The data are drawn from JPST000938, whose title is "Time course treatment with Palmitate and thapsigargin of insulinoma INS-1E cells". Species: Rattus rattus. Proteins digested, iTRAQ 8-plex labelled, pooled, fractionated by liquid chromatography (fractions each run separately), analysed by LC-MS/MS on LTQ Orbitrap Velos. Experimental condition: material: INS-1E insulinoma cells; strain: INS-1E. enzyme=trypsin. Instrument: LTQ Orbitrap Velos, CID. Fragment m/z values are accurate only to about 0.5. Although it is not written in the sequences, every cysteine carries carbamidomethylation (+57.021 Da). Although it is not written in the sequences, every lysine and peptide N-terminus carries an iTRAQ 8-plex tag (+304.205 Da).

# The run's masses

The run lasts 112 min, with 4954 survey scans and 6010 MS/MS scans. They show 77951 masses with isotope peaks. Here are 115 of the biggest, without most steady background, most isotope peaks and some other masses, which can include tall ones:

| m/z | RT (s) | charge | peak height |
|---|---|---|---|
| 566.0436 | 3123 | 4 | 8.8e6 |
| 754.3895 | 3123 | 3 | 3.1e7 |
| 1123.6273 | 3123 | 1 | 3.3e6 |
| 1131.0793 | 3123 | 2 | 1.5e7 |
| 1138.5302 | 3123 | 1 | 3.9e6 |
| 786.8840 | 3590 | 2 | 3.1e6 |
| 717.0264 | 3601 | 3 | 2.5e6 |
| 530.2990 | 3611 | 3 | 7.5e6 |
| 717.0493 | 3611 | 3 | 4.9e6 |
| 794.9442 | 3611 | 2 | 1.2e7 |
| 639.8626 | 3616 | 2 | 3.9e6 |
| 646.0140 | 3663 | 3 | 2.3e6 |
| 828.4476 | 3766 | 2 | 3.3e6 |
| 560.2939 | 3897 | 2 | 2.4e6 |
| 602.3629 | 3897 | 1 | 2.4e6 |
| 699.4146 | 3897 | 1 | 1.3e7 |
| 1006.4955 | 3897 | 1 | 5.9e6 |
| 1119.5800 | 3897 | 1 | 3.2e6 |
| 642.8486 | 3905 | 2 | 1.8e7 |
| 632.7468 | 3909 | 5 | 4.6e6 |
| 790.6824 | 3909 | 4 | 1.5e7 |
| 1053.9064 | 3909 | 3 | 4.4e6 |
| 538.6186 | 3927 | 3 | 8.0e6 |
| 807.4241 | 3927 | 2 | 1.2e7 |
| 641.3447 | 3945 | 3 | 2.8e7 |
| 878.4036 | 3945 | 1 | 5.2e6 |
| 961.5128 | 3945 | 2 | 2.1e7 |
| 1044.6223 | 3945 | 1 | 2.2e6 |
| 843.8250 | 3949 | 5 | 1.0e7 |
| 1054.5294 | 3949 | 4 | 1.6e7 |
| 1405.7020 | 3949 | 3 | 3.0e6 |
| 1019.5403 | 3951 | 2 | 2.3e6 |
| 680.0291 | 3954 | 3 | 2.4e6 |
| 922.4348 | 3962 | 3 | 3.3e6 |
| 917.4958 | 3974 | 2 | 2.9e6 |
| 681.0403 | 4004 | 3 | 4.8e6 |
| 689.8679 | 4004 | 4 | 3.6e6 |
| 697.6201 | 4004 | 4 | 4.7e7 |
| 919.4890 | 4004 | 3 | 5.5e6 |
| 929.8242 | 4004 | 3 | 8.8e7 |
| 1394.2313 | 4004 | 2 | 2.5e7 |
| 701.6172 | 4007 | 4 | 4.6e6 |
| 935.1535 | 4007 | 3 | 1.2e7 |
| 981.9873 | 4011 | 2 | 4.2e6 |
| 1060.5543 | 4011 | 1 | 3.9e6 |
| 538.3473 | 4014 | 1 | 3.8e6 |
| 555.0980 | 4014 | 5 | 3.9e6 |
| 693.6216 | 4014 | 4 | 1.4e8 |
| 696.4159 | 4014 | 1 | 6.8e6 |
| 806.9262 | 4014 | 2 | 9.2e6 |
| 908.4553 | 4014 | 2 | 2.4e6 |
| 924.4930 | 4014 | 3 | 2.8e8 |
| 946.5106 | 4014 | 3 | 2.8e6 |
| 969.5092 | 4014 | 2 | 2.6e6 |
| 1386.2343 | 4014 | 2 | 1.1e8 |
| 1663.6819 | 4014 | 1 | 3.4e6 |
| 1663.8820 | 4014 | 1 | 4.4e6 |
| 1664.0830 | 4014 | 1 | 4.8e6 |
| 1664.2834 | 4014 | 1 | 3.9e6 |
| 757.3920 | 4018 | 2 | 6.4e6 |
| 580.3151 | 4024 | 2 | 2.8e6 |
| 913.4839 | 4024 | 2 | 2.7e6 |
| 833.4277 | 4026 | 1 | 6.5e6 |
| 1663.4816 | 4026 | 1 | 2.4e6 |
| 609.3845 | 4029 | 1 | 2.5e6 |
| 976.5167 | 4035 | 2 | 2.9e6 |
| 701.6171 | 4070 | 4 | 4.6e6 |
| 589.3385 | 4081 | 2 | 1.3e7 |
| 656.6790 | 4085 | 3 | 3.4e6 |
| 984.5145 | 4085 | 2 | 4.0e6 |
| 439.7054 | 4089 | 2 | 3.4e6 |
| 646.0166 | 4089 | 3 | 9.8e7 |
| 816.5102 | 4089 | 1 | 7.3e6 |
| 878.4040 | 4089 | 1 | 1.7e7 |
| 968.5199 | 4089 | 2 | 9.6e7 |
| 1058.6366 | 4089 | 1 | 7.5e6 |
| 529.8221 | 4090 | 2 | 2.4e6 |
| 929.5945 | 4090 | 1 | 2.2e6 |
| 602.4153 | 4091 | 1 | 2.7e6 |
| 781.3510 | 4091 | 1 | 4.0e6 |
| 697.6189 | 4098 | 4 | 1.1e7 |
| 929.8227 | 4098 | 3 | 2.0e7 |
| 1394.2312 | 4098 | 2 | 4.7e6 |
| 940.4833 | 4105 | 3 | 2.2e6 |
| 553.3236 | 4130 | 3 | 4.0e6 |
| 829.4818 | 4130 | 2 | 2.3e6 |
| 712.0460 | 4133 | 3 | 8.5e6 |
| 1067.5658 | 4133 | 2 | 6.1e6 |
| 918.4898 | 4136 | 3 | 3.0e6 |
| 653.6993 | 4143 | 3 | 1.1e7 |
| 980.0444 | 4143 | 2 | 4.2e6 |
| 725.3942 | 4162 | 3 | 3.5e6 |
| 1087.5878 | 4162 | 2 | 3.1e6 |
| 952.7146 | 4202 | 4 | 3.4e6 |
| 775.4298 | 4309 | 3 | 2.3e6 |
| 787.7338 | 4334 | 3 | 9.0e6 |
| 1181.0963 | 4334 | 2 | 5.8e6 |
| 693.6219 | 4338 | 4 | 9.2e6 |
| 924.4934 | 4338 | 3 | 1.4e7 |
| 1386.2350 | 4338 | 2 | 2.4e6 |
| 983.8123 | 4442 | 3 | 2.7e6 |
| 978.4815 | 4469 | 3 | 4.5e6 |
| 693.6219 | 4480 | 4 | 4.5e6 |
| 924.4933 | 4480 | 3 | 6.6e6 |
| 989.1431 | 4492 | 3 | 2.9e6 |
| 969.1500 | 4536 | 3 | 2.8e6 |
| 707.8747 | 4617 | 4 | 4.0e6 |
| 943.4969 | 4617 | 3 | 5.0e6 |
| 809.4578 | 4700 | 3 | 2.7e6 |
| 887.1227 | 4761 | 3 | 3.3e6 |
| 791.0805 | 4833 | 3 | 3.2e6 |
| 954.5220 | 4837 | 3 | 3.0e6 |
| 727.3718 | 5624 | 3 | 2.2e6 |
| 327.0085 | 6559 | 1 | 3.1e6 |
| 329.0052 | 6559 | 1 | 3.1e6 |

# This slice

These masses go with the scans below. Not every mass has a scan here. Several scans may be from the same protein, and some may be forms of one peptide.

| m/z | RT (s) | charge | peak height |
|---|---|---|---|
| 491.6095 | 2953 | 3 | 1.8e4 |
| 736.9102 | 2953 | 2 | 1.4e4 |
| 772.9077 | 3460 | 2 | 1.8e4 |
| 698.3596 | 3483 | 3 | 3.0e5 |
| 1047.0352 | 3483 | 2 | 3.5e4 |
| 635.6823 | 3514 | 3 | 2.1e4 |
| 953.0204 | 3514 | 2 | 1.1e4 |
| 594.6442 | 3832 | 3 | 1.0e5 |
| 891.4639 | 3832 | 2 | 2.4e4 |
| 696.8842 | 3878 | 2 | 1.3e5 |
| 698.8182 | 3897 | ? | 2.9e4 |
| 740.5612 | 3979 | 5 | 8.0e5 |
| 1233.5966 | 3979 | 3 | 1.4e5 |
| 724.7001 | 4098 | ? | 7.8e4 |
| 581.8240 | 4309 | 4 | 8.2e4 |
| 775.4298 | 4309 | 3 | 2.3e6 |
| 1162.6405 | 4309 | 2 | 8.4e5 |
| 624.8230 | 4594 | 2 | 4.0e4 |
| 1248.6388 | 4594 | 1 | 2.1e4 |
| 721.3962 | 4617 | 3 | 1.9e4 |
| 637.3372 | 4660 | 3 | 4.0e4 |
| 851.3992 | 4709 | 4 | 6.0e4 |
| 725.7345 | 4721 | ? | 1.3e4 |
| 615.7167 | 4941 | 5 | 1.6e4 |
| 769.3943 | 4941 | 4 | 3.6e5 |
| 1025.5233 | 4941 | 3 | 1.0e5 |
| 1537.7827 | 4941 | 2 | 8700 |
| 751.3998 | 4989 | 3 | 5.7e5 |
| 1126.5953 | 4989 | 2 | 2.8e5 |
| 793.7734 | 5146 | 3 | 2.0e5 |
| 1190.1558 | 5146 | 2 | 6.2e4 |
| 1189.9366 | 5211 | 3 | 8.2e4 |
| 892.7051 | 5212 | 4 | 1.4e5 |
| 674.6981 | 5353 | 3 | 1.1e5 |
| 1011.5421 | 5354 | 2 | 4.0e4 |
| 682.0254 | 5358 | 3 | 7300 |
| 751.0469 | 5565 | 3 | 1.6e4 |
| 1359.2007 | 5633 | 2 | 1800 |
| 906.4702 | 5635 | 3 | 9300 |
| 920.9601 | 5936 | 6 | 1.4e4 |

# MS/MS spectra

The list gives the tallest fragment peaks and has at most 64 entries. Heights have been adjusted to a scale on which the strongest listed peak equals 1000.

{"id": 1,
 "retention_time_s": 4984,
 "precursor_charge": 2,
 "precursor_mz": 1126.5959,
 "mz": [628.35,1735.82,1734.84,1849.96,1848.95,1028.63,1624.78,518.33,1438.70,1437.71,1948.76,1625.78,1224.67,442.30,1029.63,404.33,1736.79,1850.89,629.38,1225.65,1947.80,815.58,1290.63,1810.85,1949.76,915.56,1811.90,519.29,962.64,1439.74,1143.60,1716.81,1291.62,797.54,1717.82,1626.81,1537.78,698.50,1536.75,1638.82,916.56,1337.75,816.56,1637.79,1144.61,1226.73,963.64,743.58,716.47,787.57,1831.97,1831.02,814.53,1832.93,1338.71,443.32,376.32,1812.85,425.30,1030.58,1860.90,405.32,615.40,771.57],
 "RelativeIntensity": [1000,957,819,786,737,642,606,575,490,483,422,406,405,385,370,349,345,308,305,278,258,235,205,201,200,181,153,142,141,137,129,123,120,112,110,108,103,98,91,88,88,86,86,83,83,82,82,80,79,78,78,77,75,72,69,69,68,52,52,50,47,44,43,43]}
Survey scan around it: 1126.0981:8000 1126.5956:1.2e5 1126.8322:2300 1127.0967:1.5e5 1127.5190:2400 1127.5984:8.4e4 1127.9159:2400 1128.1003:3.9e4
Ranked matches:
- VNPTVFFDITADGEPLGR: very strong, 99%
Assigned peaks:
| m/z | ion |
|---|---|
| 376.32 | a1 |
| 404.33 | b1 |
| 405.32 | b1 M+1 |
| 425.30 | y4-NH3 |
| 442.30 | y4 |
| 443.32 | y4 M+1 |
| 518.33 | b2 |
| 519.29 | b2 M+1 |
| 615.40 | b3 |
| 628.35 | y6 |
| 629.38 | y6 M+1 |
| 698.50 | b4-H2O |
| 716.47 | b4 |
| 743.58 | y7 |
| 787.57 | a5 |
| 797.54 | b5-H2O |
| 814.53 | y8 |
| 815.58 | b5 |
| 816.56 | b5 M+1 |
| 915.56 | y9 |
| 916.56 | y9 M+1 |
| 962.64 | b6 |
| 963.64 | b6 M+1 |
| 1028.63 | y10 |
| 1029.63 | y10 M+1 |
| 1143.60 | y11 |
| 1144.61 | y11 M+1 |
| 1224.67 | b8 |
| 1225.65 | b8 M+1 |
| 1290.63 | y12 |
| 1291.62 | y12 M+1 |
| 1337.75 | b9 |
| 1338.71 | b9 M+1 |
| 1437.71 | y13 |
| 1438.70 | b10 |
| 1439.74 | b10 M+1 |
| 1536.75 | y14 |
| 1537.78 | y14 M+1 |
| 1624.78 | b12 |
| 1625.78 | b12 M+1 |
| 1637.79 | y15 |
| 1638.82 | y15 M+1 |
| 1716.81 | y16-H2O |
| 1734.84 | y16 |
| 1735.82 | y16 M+1 |
| 1810.85 | b14 |
| 1811.90 | b14 M+1 |
| 1831.02 | y17-H2O |
| 1848.95 | y17 |
| 1849.96 | y17 M+1 |

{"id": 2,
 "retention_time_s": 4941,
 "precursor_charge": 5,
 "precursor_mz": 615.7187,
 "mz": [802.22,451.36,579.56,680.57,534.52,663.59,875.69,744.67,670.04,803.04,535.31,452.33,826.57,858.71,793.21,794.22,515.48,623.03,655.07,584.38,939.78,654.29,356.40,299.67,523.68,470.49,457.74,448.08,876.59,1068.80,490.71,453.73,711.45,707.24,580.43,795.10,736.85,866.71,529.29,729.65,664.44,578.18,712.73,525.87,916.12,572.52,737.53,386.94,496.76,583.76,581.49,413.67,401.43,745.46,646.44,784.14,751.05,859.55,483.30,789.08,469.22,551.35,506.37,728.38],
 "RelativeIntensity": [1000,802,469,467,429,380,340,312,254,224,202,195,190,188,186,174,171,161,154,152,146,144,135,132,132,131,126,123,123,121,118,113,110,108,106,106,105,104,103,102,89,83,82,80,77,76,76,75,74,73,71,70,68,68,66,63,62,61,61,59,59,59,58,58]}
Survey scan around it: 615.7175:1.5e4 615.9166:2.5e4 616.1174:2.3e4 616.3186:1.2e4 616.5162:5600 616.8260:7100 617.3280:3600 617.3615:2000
Ranked matches:
- FVHLLDQSDQDFQEELDLM[Oxidation]K: very strong, 99%
Assigned peaks:
| m/z | ion |
|---|---|
| 356.40 | y3(2+) |
| 401.43 | b4(2+) |
| 451.36 | y1 |
| 470.49 | y5(2+) |
| 515.48 | b6(2+) |
| 551.35 | b2 |
| 579.56 | b7(2+) |
| 623.03 | b8(2+) |
| 663.59 | y8(2+) |
| 680.57 | b9(2+) |
| 711.45 | y3 |
| 744.67 | b10(2+) |
| 793.21 | b11-H2O(2+) |
| 802.22 | b11(2+) |
| 826.57 | y4 |
| 858.71 | y11(2+) |
| 866.71 | b12-H2O(2+) |
| 875.69 | b12(2+) |
| 916.12 | y12(2+) |
| 939.78 | b13(2+) or y5 |
| 1068.80 | y6 or b15(2+) |

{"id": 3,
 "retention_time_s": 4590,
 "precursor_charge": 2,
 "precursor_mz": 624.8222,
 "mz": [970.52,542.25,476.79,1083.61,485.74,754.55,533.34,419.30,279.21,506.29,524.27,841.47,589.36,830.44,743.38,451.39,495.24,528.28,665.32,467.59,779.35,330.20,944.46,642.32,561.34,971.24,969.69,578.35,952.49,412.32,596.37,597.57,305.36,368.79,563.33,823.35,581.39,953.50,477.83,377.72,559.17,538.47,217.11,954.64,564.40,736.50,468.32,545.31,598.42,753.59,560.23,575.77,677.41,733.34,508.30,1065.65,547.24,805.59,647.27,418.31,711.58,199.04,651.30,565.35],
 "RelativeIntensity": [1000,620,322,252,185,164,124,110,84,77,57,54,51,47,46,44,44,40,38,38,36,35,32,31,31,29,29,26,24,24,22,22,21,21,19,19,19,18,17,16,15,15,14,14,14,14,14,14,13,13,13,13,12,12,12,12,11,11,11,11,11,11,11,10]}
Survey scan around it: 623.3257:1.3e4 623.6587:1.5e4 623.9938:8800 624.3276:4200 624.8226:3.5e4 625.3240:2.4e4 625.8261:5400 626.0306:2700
Ranked matches:
- NSTFSELF: very strong, 99%
Assigned peaks:
| m/z | ion |
|---|---|
| 279.21 | y2 |
| 419.30 | b1 |
| 495.24 | y4 |
| 506.29 | b2 |
| 589.36 | b3-H2O |
| 642.32 | y5 |
| 743.38 | y6 |
| 754.55 | b4 |
| 830.44 | y7 |
| 841.47 | b5 |
| 952.49 | b6-H2O |
| 970.52 | b6 |
| 1083.61 | b7 |

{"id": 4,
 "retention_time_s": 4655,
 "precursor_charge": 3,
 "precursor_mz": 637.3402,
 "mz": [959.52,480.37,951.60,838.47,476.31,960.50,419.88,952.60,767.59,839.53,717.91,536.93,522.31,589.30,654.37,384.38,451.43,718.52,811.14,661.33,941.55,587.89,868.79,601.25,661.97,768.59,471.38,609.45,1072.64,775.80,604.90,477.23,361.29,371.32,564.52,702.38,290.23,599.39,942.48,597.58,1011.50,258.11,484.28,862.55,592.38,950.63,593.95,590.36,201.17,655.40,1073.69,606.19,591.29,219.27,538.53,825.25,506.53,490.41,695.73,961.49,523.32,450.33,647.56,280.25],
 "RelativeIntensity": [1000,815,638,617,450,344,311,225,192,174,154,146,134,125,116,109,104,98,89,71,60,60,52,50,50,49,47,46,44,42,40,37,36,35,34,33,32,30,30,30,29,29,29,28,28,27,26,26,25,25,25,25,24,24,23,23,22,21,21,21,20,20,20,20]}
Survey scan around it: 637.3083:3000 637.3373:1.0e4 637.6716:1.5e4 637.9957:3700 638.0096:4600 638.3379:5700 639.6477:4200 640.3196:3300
Ranked matches:
- EYGIALPCLLDADR: very strong, 99%
Assigned peaks:
| m/z | ion |
|---|---|
| 290.23 | y2 |
| 361.29 | y3 |
| 384.38 | b4(2+) |
| 419.88 | b5(2+) |
| 476.31 | y4 |
| 477.23 | y4 M+1 |
| 480.37 | y8(2+) |
| 536.93 | y9(2+) |
| 589.30 | y5 |
| 590.36 | y5 M+1 |
| 604.90 | b8(2+) |
| 654.37 | b3 |
| 655.40 | b3 M+1 |
| 702.38 | y6 |
| 717.91 | b10(2+) |
| 767.59 | b4 |
| 768.59 | b4 M+1 |
| 811.14 | b12(2+) |
| 838.47 | b5 |
| 839.53 | b5 M+1 |
| 862.55 | y7 |
| 951.60 | b6 |
| 952.60 | b6 M+1 |
| 959.52 | y8 |
| 960.50 | y8 M+1 |
| 1072.64 | y9 |
| 1073.69 | y9 M+1 |

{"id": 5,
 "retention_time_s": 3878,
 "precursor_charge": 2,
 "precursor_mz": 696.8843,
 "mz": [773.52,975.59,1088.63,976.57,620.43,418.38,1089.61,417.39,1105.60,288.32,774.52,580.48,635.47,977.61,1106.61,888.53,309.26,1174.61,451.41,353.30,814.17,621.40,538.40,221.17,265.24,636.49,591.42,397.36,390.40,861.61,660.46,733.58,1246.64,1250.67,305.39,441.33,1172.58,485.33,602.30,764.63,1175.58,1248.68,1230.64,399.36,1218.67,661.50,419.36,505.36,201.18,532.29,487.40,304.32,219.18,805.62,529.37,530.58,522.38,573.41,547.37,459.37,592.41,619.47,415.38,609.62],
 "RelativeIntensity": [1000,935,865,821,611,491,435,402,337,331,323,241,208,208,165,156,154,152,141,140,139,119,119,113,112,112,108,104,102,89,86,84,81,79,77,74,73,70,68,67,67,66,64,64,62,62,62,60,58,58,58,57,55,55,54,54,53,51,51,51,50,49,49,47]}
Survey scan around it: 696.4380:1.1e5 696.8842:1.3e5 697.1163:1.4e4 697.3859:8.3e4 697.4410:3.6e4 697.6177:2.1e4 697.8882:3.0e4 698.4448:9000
Ranked matches:
- ISDLQDELR: very strong, 99%
Assigned peaks:
| m/z | ion |
|---|---|
| 288.32 | y2 |
| 390.40 | a1 |
| 399.36 | y3-H2O |
| 417.39 | y3 |
| 418.38 | b1 |
| 419.36 | b1 M+1 |
| 487.40 | b2-H2O |
| 505.36 | b2 |
| 532.29 | y4 |
| 602.30 | b3-H2O |
| 620.43 | b3 |
| 621.40 | b3 M+1 |
| 660.46 | y5 |
| 733.58 | b4 |
| 773.52 | y6 |
| 774.52 | y6 M+1 |
| 861.61 | b5 |
| 888.53 | y7 |
| 975.59 | y8 |
| 1088.63 | b7-NH3 |
| 1089.61 | b7-NH3 M+1 |
| 1105.60 | b7 |
| 1106.61 | b7 M+1 |
| 1218.67 | b8 |

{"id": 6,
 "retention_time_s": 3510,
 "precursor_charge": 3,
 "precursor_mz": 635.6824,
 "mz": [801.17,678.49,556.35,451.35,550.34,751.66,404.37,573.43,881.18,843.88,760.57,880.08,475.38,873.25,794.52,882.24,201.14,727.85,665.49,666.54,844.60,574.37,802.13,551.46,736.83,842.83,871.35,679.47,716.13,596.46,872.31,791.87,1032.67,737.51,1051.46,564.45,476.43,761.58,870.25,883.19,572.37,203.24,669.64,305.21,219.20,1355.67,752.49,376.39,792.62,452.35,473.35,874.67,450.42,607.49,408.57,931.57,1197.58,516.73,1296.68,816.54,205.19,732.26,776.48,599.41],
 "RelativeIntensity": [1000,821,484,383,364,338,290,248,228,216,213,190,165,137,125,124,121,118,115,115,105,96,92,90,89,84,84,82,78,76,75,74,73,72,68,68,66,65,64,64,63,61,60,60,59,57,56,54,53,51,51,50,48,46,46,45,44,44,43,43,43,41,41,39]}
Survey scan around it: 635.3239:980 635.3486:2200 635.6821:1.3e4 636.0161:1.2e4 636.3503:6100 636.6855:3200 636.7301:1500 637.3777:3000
Ranked matches:
- VAVGELTDEDVK + a sodium ion in place of a proton (+21.982 Da) (site open): strong, 90%
Assigned peaks:
| m/z | ion |
|---|---|
| 376.39 | a1 |
| 404.37 | b1 |
| 451.35 | y1 |
| 452.35 | y1 M+1 |
| 475.38 | b2 |
| 476.43 | b2 M+1 |
| 516.73 | y6(2+) |
| 550.34 | y2 |
| 551.46 | y2 M+1 |
| 556.35 | b8(2+) |
| 564.45 | y7-H2O(2+) |
| 573.43 | y7(2+) |
| 665.49 | y3 |
| 666.54 | y9(2+) |
| 678.49 | b10(2+) |
| 716.13 | y10(2+) |
| 727.85 | b11(2+) |
| 751.66 | y11(2+) |
| 760.57 | b5 |
| 761.58 | b5 M+1 |
| 776.48 | y4-H2O |
| 794.52 | y4 |
| 931.57 | y5 |
| 1032.67 | y6 |
| 1355.67 | b10 |

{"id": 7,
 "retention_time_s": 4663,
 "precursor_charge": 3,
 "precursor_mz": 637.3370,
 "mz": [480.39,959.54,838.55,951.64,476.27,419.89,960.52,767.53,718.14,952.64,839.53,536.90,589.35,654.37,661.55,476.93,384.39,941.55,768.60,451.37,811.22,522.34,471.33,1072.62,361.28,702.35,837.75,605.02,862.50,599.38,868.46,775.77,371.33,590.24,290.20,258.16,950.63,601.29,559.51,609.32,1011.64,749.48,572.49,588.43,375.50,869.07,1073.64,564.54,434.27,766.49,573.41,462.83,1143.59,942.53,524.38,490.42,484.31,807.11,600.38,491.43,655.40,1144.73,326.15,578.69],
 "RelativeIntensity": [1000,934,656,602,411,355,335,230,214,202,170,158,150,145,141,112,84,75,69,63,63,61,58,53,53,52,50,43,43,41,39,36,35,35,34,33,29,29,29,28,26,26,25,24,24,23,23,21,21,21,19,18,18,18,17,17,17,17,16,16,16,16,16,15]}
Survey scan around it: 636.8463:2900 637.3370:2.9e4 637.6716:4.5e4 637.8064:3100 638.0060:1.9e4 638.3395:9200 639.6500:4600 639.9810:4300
The same precursor as scan 4 and at about the same time. Shared peaks include that scan's y4, y5, y6, y7, y8, y8(2+), y9 and y9(2+).
Ranked matches:
- EYGIALPCLLDADR: very strong, 99%
Assigned peaks:
| m/z | ion |
|---|---|
| 290.20 | y2 |
| 361.28 | y3 |
| 384.39 | b4(2+) |
| 419.89 | b5(2+) |
| 434.27 | b1 |
| 471.33 | y8-H2O(2+) |
| 476.27 | y4 |
| 480.39 | y8(2+) |
| 536.90 | y9(2+) |
| 572.49 | y10(2+) |
| 589.35 | y5 |
| 590.24 | y5 M+1 |
| 605.02 | b8(2+) |
| 654.37 | b3 |
| 655.40 | b3 M+1 |
| 661.55 | b9(2+) |
| 702.35 | y6 |
| 718.14 | b10(2+) |
| 749.48 | b4-H2O |
| 766.49 | b11-H2O(2+) |
| 767.53 | b4 |
| 768.60 | b4 M+1 |
| 811.22 | b12(2+) |
| 838.55 | b5 |
| 839.53 | b5 M+1 |
| 862.50 | y7 |
| 868.46 | b13(2+) |
| 941.55 | y8-H2O |
| 942.53 | y8-H2O M+1 |
| 951.64 | b6 |
| 952.64 | b6 M+1 |
| 959.54 | y8 |
| 960.52 | y8 M+1 |
| 1072.62 | y9 |
| 1073.64 | y9 M+1 |

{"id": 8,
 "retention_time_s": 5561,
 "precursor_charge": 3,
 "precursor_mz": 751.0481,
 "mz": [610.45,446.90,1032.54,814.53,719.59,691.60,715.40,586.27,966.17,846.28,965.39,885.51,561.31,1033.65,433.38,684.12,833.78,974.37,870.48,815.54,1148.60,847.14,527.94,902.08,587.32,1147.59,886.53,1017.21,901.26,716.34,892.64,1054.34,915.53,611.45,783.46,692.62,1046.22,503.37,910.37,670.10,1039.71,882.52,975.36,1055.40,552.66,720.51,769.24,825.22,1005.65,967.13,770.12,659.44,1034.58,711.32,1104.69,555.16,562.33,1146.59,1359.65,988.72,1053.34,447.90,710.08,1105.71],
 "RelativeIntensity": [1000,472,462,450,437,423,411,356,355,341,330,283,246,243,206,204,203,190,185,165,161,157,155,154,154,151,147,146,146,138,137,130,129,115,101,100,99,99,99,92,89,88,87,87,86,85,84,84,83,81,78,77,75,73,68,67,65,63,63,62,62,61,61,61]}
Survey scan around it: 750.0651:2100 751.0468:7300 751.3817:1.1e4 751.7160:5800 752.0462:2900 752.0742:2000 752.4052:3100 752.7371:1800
Ranked matches:
- QQPPDLVDFAVEYFTR with a sodium ion in place of a proton (+21.982 Da); the site is not settled: strong, 90%
Assigned peaks:
| m/z | ion |
|---|---|
| 433.38 | b1 |
| 446.90 | b5(2+) |
| 561.31 | b2 |
| 562.33 | b2 M+1 |
| 586.27 | y4 |
| 587.32 | y4 M+1 |
| 610.45 | b8(2+) |
| 684.12 | b9(2+) |
| 715.40 | y5 |
| 716.34 | y5 M+1 |
| 719.59 | b10(2+) |
| 769.24 | b11(2+) |
| 814.53 | y6 |
| 815.54 | y6 M+1 |
| 833.78 | b12(2+) |
| 846.28 | y14(2+) |
| 885.51 | y7 |
| 886.53 | y7 M+1 |
| 892.64 | b5 |
| 910.37 | y15(2+) |
| 1005.65 | b6 |
| 1032.54 | y8 |
| 1033.65 | y8 M+1 |
| 1104.69 | b7 |
| 1105.71 | b7 M+1 |
| 1147.59 | y9 |
| 1359.65 | y11 |

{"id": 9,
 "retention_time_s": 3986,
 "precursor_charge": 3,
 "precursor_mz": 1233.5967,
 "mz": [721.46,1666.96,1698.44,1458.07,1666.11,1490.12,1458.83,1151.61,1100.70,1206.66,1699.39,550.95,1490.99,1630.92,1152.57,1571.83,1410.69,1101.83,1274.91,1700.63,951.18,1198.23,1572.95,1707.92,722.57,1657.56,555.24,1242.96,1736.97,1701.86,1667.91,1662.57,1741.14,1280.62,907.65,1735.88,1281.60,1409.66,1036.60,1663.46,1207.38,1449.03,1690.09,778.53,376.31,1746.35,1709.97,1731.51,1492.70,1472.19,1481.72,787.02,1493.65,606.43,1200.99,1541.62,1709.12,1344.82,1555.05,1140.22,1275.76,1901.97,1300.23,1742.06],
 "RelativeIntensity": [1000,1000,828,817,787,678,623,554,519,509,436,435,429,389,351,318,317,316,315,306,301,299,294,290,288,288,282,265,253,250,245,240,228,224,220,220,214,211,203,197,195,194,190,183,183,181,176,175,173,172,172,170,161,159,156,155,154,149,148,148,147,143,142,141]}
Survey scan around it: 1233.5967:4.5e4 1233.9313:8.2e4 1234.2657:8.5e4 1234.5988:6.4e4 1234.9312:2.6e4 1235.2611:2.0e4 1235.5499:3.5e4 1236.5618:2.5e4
Ranked matches:
- ATEDGEEDEEM[Oxidation]IESIENLEDLKGHSVR: very strong, 99%
Assigned peaks:
| m/z | ion |
|---|---|
| 376.31 | b1 |
| 550.95 | y7(2+) |
| 555.24 | y5 |
| 606.43 | b3 |
| 721.46 | b4 |
| 722.57 | b4 M+1 |
| 778.53 | b5 |
| 907.65 | y13(2+) or b6 |
| 951.18 | y14(2+) |
| 1036.60 | b7 |
| 1100.70 | y7 |
| 1101.83 | y7 M+1 |
| 1151.61 | b8 |
| 1152.57 | b8 M+1 |
| 1242.96 | b19(2+) |
| 1274.91 | y19(2+) |
| 1280.62 | b9 |
| 1281.60 | b9 M+1 |
| 1300.23 | b20(2+) |
| 1344.82 | y9 |
| 1409.66 | b10 |
| 1458.07 | y10 |
| 1490.12 | y23(2+) |
| 1571.83 | y11 |
| 1662.57 | y26(2+) |

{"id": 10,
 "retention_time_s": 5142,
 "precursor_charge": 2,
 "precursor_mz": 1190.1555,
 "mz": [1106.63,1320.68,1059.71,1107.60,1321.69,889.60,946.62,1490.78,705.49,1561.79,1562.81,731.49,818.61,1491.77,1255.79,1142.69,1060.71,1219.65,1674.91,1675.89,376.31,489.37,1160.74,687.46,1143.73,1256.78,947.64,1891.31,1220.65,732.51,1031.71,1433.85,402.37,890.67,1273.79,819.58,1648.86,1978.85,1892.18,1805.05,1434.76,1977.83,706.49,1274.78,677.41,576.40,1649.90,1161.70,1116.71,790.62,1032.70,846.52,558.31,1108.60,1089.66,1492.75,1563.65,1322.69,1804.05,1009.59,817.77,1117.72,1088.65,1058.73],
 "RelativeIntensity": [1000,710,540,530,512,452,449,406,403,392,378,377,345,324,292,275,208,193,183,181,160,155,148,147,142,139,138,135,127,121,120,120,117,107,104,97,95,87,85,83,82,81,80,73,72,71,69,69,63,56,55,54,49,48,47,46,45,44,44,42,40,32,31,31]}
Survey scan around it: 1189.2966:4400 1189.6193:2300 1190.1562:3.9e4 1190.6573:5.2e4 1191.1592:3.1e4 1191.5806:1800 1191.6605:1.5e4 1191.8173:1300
Ranked matches:
- ALSEIAGITLPYDTLDQVR: very strong, 99%
Assigned peaks:
| m/z | ion |
|---|---|
| 376.31 | b1 |
| 402.37 | y3 |
| 489.37 | b2 |
| 558.31 | b3-H2O |
| 576.40 | b3 |
| 677.41 | a4 |
| 687.46 | b4-H2O |
| 705.49 | b4 |
| 706.49 | b4 M+1 |
| 731.49 | y6 |
| 732.51 | y6 M+1 |
| 790.62 | a5 |
| 818.61 | b5 |
| 819.58 | b5 M+1 |
| 846.52 | y7 |
| 889.60 | b6 |
| 890.67 | b6 M+1 |
| 946.62 | b7 |
| 947.64 | b7 M+1 |
| 1009.59 | y8 |
| 1031.71 | a8 |
| 1059.71 | b8 |
| 1060.71 | b8 M+1 |
| 1088.65 | y9-H2O |
| 1089.66 | y9-NH3 |
| 1106.63 | y9 |
| 1107.60 | y9 M+1 |
| 1142.69 | b9-H2O |
| 1143.73 | b9-H2O M+1 |
| 1160.74 | b9 |
| 1161.70 | b9 M+1 |
| 1219.65 | y10 |
| 1220.65 | y10 M+1 |
| 1255.79 | b10-H2O |
| 1256.78 | b10-H2O M+1 |
| 1273.79 | b10 |
| 1274.78 | b10 M+1 |
| 1320.68 | y11 |
| 1321.69 | y11 M+1 |
| 1433.85 | y12 |
| 1434.76 | y12 M+1 |
| 1490.78 | y13 |
| 1491.77 | y13 M+1 |
| 1561.79 | y14 |
| 1562.81 | y14 M+1 |
| 1648.86 | b13 |
| 1649.90 | b13 M+1 |
| 1674.91 | y15 |
| 1675.89 | y15 M+1 |
| 1804.05 | y16 |

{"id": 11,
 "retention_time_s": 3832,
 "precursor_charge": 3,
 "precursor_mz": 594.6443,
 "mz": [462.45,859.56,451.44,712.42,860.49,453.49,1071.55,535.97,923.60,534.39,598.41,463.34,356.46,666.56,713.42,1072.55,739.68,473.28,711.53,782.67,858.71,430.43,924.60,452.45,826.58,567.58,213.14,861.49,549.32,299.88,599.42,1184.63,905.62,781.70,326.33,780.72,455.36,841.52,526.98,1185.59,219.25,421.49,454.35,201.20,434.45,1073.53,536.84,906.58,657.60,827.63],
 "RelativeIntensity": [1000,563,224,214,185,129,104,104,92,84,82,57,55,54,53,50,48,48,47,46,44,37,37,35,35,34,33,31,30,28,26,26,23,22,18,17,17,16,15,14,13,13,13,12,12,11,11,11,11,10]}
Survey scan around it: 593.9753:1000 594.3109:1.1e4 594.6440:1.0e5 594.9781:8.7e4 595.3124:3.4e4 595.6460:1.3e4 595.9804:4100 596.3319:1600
Ranked matches:
- EDYFPDLM[Oxidation]K: very strong, 99%
Assigned peaks:
| m/z | ion |
|---|---|
| 299.88 | y2(2+) |
| 356.46 | y3(2+) |
| 430.43 | b4(2+) |
| 451.44 | y1 |
| 452.45 | y1 M+1 |
| 453.49 | y5-H2O(2+) |
| 462.45 | y5(2+) |
| 535.97 | y6(2+) |
| 549.32 | b2 |
| 598.41 | y2 |
| 599.42 | y2 M+1 |
| 711.53 | y3 |
| 712.42 | b3 |
| 713.42 | b3 M+1 |
| 826.58 | y4 |
| 827.63 | y4 M+1 |
| 859.56 | b4 |
| 860.49 | b4 M+1 |
| 905.62 | y5-H2O |
| 906.58 | y5-H2O M+1 |
| 923.60 | y5 |
| 924.60 | y5 M+1 |
| 1071.55 | b6 |
| 1072.55 | b6 M+1 |
| 1184.63 | b7 |
| 1185.59 | b7 M+1 |

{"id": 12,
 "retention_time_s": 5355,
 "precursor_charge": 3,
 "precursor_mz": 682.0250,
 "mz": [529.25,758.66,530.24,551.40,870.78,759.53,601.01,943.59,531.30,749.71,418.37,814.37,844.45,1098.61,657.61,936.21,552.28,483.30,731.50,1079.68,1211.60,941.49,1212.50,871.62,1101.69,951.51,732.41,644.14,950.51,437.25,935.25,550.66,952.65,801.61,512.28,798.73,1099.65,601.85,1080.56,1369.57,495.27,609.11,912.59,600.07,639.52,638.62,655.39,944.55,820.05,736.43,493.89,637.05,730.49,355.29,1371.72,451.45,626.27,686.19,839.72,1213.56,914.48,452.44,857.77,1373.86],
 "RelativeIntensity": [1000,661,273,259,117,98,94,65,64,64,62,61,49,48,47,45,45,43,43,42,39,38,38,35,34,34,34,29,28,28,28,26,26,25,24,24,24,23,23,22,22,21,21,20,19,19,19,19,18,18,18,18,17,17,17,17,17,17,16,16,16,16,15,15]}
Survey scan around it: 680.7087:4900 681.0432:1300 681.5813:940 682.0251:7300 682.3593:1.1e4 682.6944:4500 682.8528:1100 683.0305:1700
Ranked matches:
- LIQAAYDVLSDPQER with a sodium ion in place of a proton (+21.982 Da); the site is not settled: strong, 90%
Assigned peaks:
| m/z | ion |
|---|---|
| 418.37 | b1 |
| 512.28 | y4-NH3 |
| 529.25 | y4 |
| 530.24 | y4 M+1 |
| 551.40 | b7(2+) |
| 601.01 | b8(2+) |
| 657.61 | b9(2+) |
| 731.50 | y6 |
| 758.66 | b11(2+) |
| 801.61 | b5 |
| 844.45 | y7 |
| 870.78 | b13(2+) |
| 943.59 | y8 |
| 944.55 | y8 M+1 |
| 1101.69 | b7 |

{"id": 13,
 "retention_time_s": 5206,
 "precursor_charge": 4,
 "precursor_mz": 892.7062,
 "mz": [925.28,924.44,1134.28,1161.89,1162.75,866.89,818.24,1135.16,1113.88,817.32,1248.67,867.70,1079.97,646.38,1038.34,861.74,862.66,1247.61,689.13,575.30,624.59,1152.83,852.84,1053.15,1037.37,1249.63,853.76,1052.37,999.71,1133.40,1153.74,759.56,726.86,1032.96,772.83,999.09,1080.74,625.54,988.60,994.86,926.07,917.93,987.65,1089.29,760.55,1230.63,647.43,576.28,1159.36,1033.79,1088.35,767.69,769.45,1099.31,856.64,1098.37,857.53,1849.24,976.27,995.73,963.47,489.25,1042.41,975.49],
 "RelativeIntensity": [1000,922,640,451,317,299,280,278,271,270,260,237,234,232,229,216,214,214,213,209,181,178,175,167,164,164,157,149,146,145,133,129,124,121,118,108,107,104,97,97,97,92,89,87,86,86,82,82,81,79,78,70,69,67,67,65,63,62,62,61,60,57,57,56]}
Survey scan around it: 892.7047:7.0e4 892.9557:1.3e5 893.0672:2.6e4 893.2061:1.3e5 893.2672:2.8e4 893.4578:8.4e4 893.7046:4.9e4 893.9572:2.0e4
Ranked matches:
- GLEILAERAEM[Oxidation]VVDPETM[Oxidation]PYLDIANQTGR: strong, 90%
Assigned peaks:
| m/z | ion |
|---|---|
| 575.30 | y5 |
| 576.28 | y5 M+1 |
| 624.59 | y11(2+) |
| 646.38 | y6 |
| 647.43 | y6 M+1 |
| 759.56 | y7 |
| 767.69 | b11(2+) |
| 817.32 | b12(2+) |
| 861.74 | y15(2+) |
| 924.44 | b14(2+) |
| 963.47 | b15-H2O(2+) |
| 987.65 | y9 |
| 1037.37 | b16(2+) |
| 1230.63 | y11-NH3 |
| 1247.61 | y11 |

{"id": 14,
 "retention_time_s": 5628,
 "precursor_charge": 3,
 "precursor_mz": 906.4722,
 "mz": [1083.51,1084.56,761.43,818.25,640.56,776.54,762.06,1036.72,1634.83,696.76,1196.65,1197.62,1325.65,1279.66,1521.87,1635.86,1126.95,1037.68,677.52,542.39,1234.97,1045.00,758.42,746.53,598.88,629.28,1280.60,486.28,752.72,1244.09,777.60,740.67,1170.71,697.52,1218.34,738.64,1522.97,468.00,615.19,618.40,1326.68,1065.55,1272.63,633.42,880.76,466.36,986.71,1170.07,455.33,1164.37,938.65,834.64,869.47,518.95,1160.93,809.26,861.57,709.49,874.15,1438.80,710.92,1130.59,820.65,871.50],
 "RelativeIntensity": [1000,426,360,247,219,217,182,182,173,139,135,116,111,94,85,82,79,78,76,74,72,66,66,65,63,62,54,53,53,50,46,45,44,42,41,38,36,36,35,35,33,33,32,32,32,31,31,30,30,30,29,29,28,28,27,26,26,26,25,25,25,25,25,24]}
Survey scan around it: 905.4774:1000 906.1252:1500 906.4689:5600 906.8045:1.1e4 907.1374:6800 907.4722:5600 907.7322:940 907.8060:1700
Ranked matches:
- SGVEVLFNELEIPVEEYSFGR: very strong, 99%
Assigned peaks:
| m/z | ion |
|---|---|
| 466.36 | y4 |
| 542.39 | y9(2+) |
| 598.88 | y10(2+) |
| 629.28 | y5 |
| 640.56 | b9(2+) |
| 677.52 | b4 |
| 696.76 | b10(2+) |
| 761.43 | b11(2+) |
| 776.54 | b5 |
| 777.60 | b5 M+1 |
| 818.25 | b12(2+) |
| 869.47 | y7-H2O |
| 871.50 | b6-H2O |
| 1036.72 | b7 |
| 1037.68 | b7 M+1 |
| 1065.55 | y9-H2O |
| 1083.51 | y9 |
| 1084.56 | y9 M+1 |
| 1196.65 | y10 |
| 1197.62 | y10 M+1 |
| 1279.66 | b9 |
| 1280.60 | b9 M+1 |
| 1325.65 | y11 |
| 1326.68 | y11 M+1 |
| 1438.80 | y12 |
| 1521.87 | b11 |
| 1522.97 | b11 M+1 |
| 1634.83 | b12 |
| 1635.86 | b12 M+1 |

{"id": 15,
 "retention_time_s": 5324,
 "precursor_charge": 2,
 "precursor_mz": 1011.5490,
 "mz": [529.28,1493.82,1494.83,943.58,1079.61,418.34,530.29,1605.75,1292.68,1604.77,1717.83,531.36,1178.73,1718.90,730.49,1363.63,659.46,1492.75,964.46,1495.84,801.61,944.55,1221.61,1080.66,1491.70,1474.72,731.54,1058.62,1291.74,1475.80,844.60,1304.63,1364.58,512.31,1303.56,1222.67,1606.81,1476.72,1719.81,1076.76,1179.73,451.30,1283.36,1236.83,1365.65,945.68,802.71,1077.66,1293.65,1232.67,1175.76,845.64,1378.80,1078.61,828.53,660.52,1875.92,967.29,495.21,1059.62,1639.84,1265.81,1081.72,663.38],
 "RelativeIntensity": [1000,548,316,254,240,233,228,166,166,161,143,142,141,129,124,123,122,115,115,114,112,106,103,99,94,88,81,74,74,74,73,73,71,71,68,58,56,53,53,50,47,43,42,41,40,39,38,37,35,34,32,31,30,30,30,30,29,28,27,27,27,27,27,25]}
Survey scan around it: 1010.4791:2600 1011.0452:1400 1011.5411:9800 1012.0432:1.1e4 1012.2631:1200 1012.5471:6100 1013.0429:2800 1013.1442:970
Relative to scan 12, this peptide measures about 21.97 Da lighter. Recurring here: scan 12's b1, b5, y4 and y8. Shifted by that mass: that scan's b7 to 1079.61.
Ranked matches:
- LIQAAYDVLSDPQER: strong, 90%
Assigned peaks:
| m/z | ion |
|---|---|
| 418.34 | b1 |
| 512.31 | y4-NH3 |
| 529.28 | y4 |
| 530.29 | y4 M+1 |
| 531.36 | b2 |
| 659.46 | b3 |
| 660.52 | b3 M+1 |
| 730.49 | b4 |
| 801.61 | b5 |
| 802.71 | b5 M+1 |
| 943.58 | y8 |
| 944.55 | y8 M+1 |
| 964.46 | b6 |
| 1058.62 | y9 |
| 1059.62 | y9 M+1 |
| 1079.61 | b7 |
| 1080.66 | b7 M+1 |
| 1178.73 | b8 |
| 1179.73 | b8 M+1 |
| 1221.61 | y10 |
| 1222.67 | y10 M+1 |
| 1291.74 | b9 |
| 1292.68 | y11 |
| 1293.65 | y11 M+1 |
| 1363.63 | y12 |
| 1364.58 | y12 M+1 |
| 1378.80 | b10 |
| 1474.72 | y13-NH3 |
| 1491.70 | y13 |
| 1493.82 | b11 |
| 1494.83 | b11 M+1 |
| 1604.77 | y14 |
| 1605.75 | y14 M+1 |

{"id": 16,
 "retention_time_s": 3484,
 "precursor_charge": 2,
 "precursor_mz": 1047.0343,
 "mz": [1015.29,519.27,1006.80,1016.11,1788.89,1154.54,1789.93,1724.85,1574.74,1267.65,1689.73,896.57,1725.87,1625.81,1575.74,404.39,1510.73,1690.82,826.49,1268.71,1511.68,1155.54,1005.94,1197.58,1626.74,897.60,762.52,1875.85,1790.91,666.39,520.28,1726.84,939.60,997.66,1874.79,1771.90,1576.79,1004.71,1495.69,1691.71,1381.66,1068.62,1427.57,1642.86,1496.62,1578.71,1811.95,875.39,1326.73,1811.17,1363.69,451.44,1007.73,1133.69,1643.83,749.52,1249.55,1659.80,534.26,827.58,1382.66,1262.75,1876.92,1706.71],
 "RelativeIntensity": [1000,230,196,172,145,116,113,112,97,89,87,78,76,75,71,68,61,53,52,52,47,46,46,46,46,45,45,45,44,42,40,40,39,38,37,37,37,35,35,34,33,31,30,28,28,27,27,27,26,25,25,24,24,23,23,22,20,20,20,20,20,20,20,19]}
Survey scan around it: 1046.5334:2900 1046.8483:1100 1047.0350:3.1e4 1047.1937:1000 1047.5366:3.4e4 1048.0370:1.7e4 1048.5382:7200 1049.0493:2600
Ranked matches:
- VDFTEEEINNM[Oxidation]K: very strong, 99%
Assigned peaks:
| m/z | ion |
|---|---|
| 404.39 | b1 |
| 451.44 | y1 |
| 519.27 | b2 |
| 520.28 | b2 M+1 |
| 666.39 | b3 |
| 749.52 | b4-H2O |
| 826.49 | y4 |
| 827.58 | y4 M+1 |
| 896.57 | b5 |
| 897.60 | b5 M+1 |
| 939.60 | y5 |
| 1068.62 | y6 |
| 1154.54 | b7 |
| 1155.54 | b7 M+1 |
| 1197.58 | y7 |
| 1249.55 | b8-H2O |
| 1267.65 | b8 |
| 1268.71 | b8 M+1 |
| 1326.73 | y8 |
| 1363.69 | b9-H2O |
| 1381.66 | b9 |
| 1382.66 | b9 M+1 |
| 1427.57 | y9 |
| 1495.69 | b10 |
| 1496.62 | b10 M+1 |
| 1574.74 | y10 |
| 1575.74 | y10 M+1 |
| 1625.81 | b11-NH3 |
| 1626.74 | b11-NH3 M+1 |
| 1642.86 | b11 |
| 1643.83 | b11 M+1 |
| 1689.73 | y11 |
| 1690.82 | y11 M+1 |

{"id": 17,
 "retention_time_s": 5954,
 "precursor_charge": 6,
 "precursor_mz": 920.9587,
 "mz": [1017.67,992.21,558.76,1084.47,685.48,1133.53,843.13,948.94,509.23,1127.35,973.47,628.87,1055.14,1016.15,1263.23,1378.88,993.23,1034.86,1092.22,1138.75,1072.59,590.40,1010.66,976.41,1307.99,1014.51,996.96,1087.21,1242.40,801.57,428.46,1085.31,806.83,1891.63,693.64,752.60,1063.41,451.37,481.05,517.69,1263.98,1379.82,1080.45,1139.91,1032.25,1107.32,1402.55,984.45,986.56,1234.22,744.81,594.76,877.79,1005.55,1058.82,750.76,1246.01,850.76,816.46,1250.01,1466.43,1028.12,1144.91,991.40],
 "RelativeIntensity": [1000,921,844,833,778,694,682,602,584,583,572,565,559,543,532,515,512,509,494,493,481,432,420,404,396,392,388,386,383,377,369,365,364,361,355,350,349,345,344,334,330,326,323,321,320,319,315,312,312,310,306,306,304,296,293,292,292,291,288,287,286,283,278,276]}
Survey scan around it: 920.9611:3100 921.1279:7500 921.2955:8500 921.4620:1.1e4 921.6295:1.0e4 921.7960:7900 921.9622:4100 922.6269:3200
Ranked matches:
- ITPNIDEEGAMKEDAGMMDVHYSEEVLLELLEQCVDGLWK at M+1: very weak, 10%
- ITPN[Deamidated]IDEEGAMKEDAGMMDVHYSEEVLLELLEQCVDGLWK: very weak, 10%
- ITPNIDEEGAMKEDAGMMDVHYSEEVLLELLEQ[Deamidated]CVDGLWK: very weak, 5%
Assigned peaks (top candidate):
| m/z | ion |
|---|---|
| 451.37 | y1 |
| 750.76 | y3 |
| 1378.88 | b20(2+) |

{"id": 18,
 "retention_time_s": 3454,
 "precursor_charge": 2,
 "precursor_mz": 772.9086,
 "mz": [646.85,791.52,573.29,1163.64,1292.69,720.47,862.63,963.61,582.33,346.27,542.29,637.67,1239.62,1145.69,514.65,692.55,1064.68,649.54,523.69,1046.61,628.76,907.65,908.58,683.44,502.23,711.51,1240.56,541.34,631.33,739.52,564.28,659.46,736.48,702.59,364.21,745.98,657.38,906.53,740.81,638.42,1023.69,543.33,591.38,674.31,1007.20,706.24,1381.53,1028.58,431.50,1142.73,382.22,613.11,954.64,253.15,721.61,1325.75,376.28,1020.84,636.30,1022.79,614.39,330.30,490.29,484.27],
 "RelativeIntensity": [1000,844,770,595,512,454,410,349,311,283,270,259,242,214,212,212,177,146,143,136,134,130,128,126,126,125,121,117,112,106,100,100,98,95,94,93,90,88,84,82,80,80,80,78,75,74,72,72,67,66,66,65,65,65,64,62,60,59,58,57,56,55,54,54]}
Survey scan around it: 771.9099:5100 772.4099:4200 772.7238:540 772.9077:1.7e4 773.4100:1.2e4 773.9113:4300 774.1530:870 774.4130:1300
Ranked matches:
- GQTTVATTVEFS: very strong, 99%
Assigned peaks:
| m/z | ion |
|---|---|
| 253.15 | y2 |
| 364.21 | y3-H2O |
| 382.22 | y3 |
| 490.29 | b2 |
| 564.28 | y5-H2O |
| 573.29 | b3-H2O |
| 582.33 | y5 |
| 591.38 | b3 |
| 674.31 | b4-H2O |
| 683.44 | y6 |
| 692.55 | b4 |
| 736.48 | y7-H2O |
| 791.52 | b5 |
| 862.63 | b6 |
| 954.64 | y9 |
| 963.61 | b7 |
| 1046.61 | b8-H2O |
| 1064.68 | b8 |
| 1145.69 | b9-H2O |
| 1163.64 | b9 |
| 1292.69 | b10 |

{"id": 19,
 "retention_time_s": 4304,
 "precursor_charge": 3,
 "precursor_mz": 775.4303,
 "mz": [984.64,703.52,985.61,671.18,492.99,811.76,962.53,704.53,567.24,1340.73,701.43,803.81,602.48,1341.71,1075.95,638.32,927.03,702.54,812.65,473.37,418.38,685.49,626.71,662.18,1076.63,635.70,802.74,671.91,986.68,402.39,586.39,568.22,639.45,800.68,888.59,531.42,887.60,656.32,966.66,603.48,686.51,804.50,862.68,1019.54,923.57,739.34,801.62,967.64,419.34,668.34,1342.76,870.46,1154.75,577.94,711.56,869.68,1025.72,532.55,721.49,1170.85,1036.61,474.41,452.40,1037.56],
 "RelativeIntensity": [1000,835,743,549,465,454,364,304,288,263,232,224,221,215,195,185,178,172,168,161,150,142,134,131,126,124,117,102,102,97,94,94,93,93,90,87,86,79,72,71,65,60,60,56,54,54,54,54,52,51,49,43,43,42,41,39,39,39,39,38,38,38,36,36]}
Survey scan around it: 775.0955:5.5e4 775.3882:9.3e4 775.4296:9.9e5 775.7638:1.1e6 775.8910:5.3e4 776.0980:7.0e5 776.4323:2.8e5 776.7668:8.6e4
Ranked matches:
- ILATPPQEDAPSVDIANIR: very strong, 99%
Assigned peaks:
| m/z | ion |
|---|---|
| 402.39 | y3 |
| 418.38 | b1 |
| 419.34 | b1 M+1 |
| 473.37 | y4 |
| 474.41 | y4 M+1 |
| 492.99 | y9(2+) |
| 531.42 | b2 |
| 532.55 | b2 M+1 |
| 586.39 | y5 |
| 602.48 | b3 |
| 603.48 | b3 M+1 |
| 635.70 | b9(2+) |
| 662.18 | b10-H2O(2+) |
| 671.18 | b10(2+) |
| 685.49 | b4-H2O |
| 686.51 | b4-H2O M+1 |
| 701.43 | y6 |
| 703.52 | b4 |
| 704.53 | b4 M+1 |
| 800.68 | b5 or y7 |
| 811.76 | y15(2+) |
| 887.60 | y8 |
| 888.59 | y17-H2O(2+) |
| 966.66 | y9-H2O |
| 967.64 | y9-H2O M+1 |
| 984.64 | y9 |
| 985.61 | y9 M+1 |
| 1025.72 | b7 |
| 1075.95 | b18(2+) |
| 1154.75 | b8 |
| 1340.73 | b10 |
| 1341.71 | b10 M+1 |

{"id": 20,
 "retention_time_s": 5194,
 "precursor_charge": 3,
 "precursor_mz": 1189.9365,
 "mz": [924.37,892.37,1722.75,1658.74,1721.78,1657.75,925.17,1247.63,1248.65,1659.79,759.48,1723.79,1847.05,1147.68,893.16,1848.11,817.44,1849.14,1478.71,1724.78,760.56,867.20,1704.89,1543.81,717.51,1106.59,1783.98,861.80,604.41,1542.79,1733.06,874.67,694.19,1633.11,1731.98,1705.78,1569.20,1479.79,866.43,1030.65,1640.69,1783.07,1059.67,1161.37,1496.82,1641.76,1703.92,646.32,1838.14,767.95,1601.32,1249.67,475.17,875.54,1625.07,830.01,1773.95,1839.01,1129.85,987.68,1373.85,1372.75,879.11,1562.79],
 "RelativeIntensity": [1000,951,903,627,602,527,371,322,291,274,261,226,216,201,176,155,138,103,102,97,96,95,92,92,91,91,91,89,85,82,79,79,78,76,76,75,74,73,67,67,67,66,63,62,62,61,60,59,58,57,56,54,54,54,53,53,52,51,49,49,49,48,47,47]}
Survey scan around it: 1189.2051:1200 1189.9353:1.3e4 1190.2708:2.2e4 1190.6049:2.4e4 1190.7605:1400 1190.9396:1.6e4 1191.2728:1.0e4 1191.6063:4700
The same neutral mass as scan 13, at another charge and at about the same time. Shared peaks include that scan's b12(2+), b14(2+), y6, y7, y9, y11 and y15(2+).
Ranked matches:
- GLEILAERAEM[Oxidation]VVDPETM[Oxidation]PYLDIANQTGR: very strong, 99%
Assigned peaks:
| m/z | ion |
|---|---|
| 604.41 | b3 |
| 646.32 | y6 |
| 694.19 | b10(2+) |
| 717.51 | b4 |
| 759.48 | y7 |
| 760.56 | y7 M+1 |
| 817.44 | b12(2+) |
| 861.80 | y15(2+) |
| 924.37 | b14(2+) |
| 987.68 | y9 |
| 1030.65 | b7 |
| 1161.37 | b18(2+) |
| 1247.63 | y11 |
| 1248.65 | y11 M+1 |
| 1478.71 | y13-NH3 |
| 1479.79 | y13-NH3 M+1 |
| 1704.89 | y15-NH3 |
| 1705.78 | y15-NH3 M+1 |
| 1721.78 | y15 |
| 1731.98 | b13 |
| 1733.06 | b13 M+1 |
| 1847.05 | b14 |
| 1848.11 | b14 M+1 |

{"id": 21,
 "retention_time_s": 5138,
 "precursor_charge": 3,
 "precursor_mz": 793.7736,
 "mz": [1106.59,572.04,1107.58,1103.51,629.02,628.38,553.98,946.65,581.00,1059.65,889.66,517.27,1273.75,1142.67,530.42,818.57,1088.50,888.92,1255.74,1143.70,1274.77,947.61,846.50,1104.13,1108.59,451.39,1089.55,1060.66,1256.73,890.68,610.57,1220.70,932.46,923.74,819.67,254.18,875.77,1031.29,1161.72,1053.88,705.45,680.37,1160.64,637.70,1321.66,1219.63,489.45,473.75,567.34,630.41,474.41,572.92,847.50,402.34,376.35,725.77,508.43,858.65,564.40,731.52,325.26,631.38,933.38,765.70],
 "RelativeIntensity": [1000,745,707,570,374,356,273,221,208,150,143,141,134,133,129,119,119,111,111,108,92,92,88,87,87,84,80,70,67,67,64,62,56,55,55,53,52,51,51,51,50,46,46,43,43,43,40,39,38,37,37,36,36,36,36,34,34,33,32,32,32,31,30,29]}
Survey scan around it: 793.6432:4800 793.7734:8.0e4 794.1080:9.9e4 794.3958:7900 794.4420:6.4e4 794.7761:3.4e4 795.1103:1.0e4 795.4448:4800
The same neutral mass as scan 10, at another charge and at about the same time. Shared peaks include scan 10's b8, b9, b10, y3, y6, y7, y9 and y10.
Ranked matches:
- ALSEIAGITLPYDTLDQVR: very strong, 99%
Assigned peaks:
| m/z | ion |
|---|---|
| 376.35 | b1 |
| 402.34 | y3 |
| 489.45 | b2 |
| 517.27 | y4 |
| 530.42 | b8(2+) |
| 553.98 | y9(2+) |
| 572.04 | b9-H2O(2+) |
| 581.00 | b9(2+) |
| 610.57 | y10(2+) |
| 628.38 | b10-H2O(2+) |
| 630.41 | y5 |
| 705.45 | b4 |
| 731.52 | y6 |
| 818.57 | b5 |
| 819.67 | b5 M+1 |
| 846.50 | y7 |
| 847.50 | y7 M+1 |
| 875.77 | b14(2+) |
| 889.66 | b6 |
| 890.68 | b6 M+1 |
| 946.65 | b7 |
| 947.61 | b7 M+1 |
| 1059.65 | b8 |
| 1060.66 | b8 M+1 |
| 1103.51 | b18(2+) |
| 1106.59 | y9 |
| 1107.58 | y9 M+1 |
| 1142.67 | b9-H2O |
| 1143.70 | b9-H2O M+1 |
| 1160.64 | b9 |
| 1219.63 | y10 |
| 1255.74 | b10-H2O |
| 1256.73 | b10-H2O M+1 |
| 1273.75 | b10 |
| 1274.77 | b10 M+1 |

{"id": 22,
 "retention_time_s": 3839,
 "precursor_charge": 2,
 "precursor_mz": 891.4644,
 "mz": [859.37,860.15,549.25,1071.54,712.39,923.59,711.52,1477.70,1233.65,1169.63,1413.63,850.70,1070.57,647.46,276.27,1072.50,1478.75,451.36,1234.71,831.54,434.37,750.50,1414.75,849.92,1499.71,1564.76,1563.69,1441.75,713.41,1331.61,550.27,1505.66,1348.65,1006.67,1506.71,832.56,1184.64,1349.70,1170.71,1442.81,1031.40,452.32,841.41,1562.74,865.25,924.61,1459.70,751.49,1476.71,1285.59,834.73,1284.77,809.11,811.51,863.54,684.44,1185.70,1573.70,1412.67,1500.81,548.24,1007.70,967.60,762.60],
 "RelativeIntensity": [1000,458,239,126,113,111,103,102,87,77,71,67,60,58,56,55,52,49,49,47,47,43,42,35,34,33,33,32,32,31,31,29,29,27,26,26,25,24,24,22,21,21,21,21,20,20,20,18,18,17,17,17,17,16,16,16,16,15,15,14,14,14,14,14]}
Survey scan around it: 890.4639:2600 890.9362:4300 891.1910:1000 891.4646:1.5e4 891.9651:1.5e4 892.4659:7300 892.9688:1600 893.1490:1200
The same neutral mass as scan 11, in a different charge state and at about the same time. Shared peaks include that scan's b2, b3, b4, b6, b7, y1, y3 and y5.
Ranked matches:
- EDYFPDLM[Oxidation]K: very strong, 99%
Assigned peaks:
| m/z | ion |
|---|---|
| 451.36 | y1 |
| 549.25 | b2 |
| 550.27 | b2 M+1 |
| 711.52 | y3 |
| 712.39 | b3 |
| 713.41 | b3 M+1 |
| 831.54 | a4 |
| 841.41 | b4-H2O |
| 859.37 | b4 |
| 923.59 | y5 |
| 924.61 | y5 M+1 |
| 1070.57 | y6 |
| 1071.54 | b6 |
| 1072.50 | b6 M+1 |
| 1184.64 | b7 |
| 1185.70 | b7 M+1 |
| 1233.65 | y7 |
| 1234.71 | y7 M+1 |
| 1331.61 | b8 |
| 1348.65 | y8 |
| 1349.70 | y8 M+1 |

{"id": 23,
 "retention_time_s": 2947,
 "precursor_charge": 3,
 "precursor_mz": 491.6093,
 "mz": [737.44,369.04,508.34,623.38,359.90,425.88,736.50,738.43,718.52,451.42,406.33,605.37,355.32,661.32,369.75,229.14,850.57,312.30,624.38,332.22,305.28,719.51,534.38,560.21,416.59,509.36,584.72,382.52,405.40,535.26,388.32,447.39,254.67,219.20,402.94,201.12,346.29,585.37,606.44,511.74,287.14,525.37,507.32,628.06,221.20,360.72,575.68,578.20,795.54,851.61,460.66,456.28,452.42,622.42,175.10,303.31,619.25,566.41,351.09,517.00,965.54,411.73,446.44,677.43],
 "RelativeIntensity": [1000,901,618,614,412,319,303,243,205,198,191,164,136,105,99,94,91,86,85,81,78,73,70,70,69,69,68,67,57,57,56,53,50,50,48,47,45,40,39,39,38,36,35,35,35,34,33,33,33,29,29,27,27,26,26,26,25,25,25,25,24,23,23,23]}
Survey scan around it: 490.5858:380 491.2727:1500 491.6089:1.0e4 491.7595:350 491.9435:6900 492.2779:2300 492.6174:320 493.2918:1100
Ranked matches:
- TEW[Oxidation]LDGK: strong, 90%
Assigned peaks:
| m/z | ion |
|---|---|
| 312.30 | y3(2+) |
| 359.90 | y4-H2O(2+) |
| 369.04 | y4(2+) |
| 406.33 | b1 |
| 425.88 | b4(2+) |
| 451.42 | y1 |
| 452.42 | y1 M+1 |
| 507.32 | a2 |
| 508.34 | y2 |
| 509.36 | y2 M+1 |
| 534.38 | y6(2+) |
| 605.37 | y3-H2O |
| 623.38 | y3 |
| 624.38 | y3 M+1 |
| 718.52 | y4-H2O |
| 719.51 | y4-H2O M+1 |
| 736.50 | y4 |
| 737.44 | b3 |
| 738.43 | b3 M+1 |
| 850.57 | b4 |
| 851.61 | b4 M+1 |
| 965.54 | b5 |

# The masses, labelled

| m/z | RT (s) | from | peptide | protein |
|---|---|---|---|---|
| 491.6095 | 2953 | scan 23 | TEW[Oxidation]LDGK | Ppia |
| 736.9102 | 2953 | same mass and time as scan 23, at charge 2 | TEW[Oxidation]LDGK | Ppia |
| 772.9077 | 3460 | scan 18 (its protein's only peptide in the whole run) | GQTTVATTVEFS | Pdgfrl (rests on one peptide) |
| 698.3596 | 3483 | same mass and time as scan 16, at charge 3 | VDFTEEEINNM[Oxidation]K | Iqgap1 |
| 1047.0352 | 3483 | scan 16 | VDFTEEEINNM[Oxidation]K | Iqgap1 |
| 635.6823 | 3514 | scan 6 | VAVGELTDEDVK with a sodium ion in place of a proton (+21.982 Da); the site is not settled | Mcm2 |
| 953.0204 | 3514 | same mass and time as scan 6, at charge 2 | VAVGELTDEDVK, carrying a sodium ion in place of a proton (+21.982 Da) at an undetermined site | Mcm2 |
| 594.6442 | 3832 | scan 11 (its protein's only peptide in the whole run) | EDYFPDLM[Oxidation]K | Setd3 (rests on one peptide) |
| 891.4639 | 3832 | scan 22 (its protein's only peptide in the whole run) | EDYFPDLM[Oxidation]K | Setd3 (rests on one peptide) |
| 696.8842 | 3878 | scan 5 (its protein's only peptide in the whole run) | ISDLQDELR | Fam184a (rests on one peptide) |
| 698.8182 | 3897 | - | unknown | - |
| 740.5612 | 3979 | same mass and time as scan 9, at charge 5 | ATEDGEEDEEM[Oxidation]IESIENLEDLKGHSVR | Mcm2 |
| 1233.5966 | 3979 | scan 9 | ATEDGEEDEEM[Oxidation]IESIENLEDLKGHSVR | Mcm2 |
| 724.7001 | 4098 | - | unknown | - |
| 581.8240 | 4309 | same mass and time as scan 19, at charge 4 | ILATPPQEDAPSVDIANIR | Tkt |
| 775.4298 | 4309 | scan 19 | ILATPPQEDAPSVDIANIR | Tkt |
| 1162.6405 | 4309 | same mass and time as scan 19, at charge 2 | ILATPPQEDAPSVDIANIR | Tkt |
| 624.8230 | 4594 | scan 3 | NSTFSELF | Tkt |
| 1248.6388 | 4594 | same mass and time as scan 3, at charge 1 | NSTFSELF | Tkt |
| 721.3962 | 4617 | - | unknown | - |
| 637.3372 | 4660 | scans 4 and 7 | EYGIALPCLLDADR | Nub1 |
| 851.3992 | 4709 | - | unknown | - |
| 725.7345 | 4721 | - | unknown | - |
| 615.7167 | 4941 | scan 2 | FVHLLDQSDQDFQEELDLM[Oxidation]K | Iqgap1 |
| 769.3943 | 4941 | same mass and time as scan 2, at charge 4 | FVHLLDQSDQDFQEELDLM[Oxidation]K | Iqgap1 |
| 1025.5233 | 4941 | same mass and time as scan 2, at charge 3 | FVHLLDQSDQDFQEELDLM[Oxidation]K | Iqgap1 |
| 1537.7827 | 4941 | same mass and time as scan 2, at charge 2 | FVHLLDQSDQDFQEELDLM[Oxidation]K | Iqgap1 |
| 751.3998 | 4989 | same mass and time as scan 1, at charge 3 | VNPTVFFDITADGEPLGR | Ppia |
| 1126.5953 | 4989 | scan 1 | VNPTVFFDITADGEPLGR | Ppia |
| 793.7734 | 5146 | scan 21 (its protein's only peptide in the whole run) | ALSEIAGITLPYDTLDQVR | Ndufs1 (rests on one peptide) |
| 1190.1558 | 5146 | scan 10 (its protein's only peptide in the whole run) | ALSEIAGITLPYDTLDQVR | Ndufs1 (rests on one peptide) |
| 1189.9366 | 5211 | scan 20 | GLEILAERAEM[Oxidation]VVDPETM[Oxidation]PYLDIANQTGR | Nub1 |
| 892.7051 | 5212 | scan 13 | GLEILAERAEM[Oxidation]VVDPETM[Oxidation]PYLDIANQTGR | Nub1 |
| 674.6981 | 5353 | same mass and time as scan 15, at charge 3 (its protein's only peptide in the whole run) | LIQAAYDVLSDPQER | Dnajc21 (rests on one peptide) |
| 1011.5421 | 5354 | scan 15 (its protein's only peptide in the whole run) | LIQAAYDVLSDPQER | Dnajc21 (rests on one peptide) |
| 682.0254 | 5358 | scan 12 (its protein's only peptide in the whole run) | LIQAAYDVLSDPQER with a sodium ion in place of a proton (+21.982 Da); the site is not settled | Dnajc21 (rests on one peptide) |
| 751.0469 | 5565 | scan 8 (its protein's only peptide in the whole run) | QQPPDLVDFAVEYFTR plus a sodium ion in place of a proton (+21.982 Da), site not determined | Prkar2a (rests on one peptide) |
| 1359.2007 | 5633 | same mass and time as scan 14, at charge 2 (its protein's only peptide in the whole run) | SGVEVLFNELEIPVEEYSFGR | Myo1b (rests on one peptide) |
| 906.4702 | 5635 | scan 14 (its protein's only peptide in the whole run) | SGVEVLFNELEIPVEEYSFGR | Myo1b (rests on one peptide) |
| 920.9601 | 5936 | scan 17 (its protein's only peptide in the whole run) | ITPNIDEEGAMKEDAGMMDVHYSEEVLLELLEQCVDGLWK at M+1 (only a guess) | Dock11, if the peptide is right (rests on one peptide) |

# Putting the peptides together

- Scans 1 and 23: 2 peptides of Peptidyl-prolyl cis-trans isomerase A (Ppia, P10111, Rattus norvegicus). These scans cover residues 2-19 and 119-125 of its 164 residues.
- Scans 2 and 16: 2 peptides of IQ motif containing GTPase activating protein 1 (Iqgap1, A0A8I6AJK7, Rattus norvegicus). These scans cover residues 294-305 and 991-1010 of its 1776 residues.
- Scans 3 and 19: 2 peptides of Transketolase (Tkt, P50137, Rattus norvegicus). These scans cover residues 284-302 and 344-351 of its 623 residues.
- Scans 4, 7, 13 and 20: 2 peptides of Negative regulator of ubiquitin-like proteins 1 (Nub1, A0ABK0LZ87, Rattus norvegicus). These scans cover residues 200-228 and 258-271 of its 621 residues.
- Scans 6 and 9: 2 peptides of DNA replication licensing factor MCM2 (Mcm2, D3ZP96, Rattus norvegicus). These scans cover residues 158-184 and 452-463 of its 905 residues.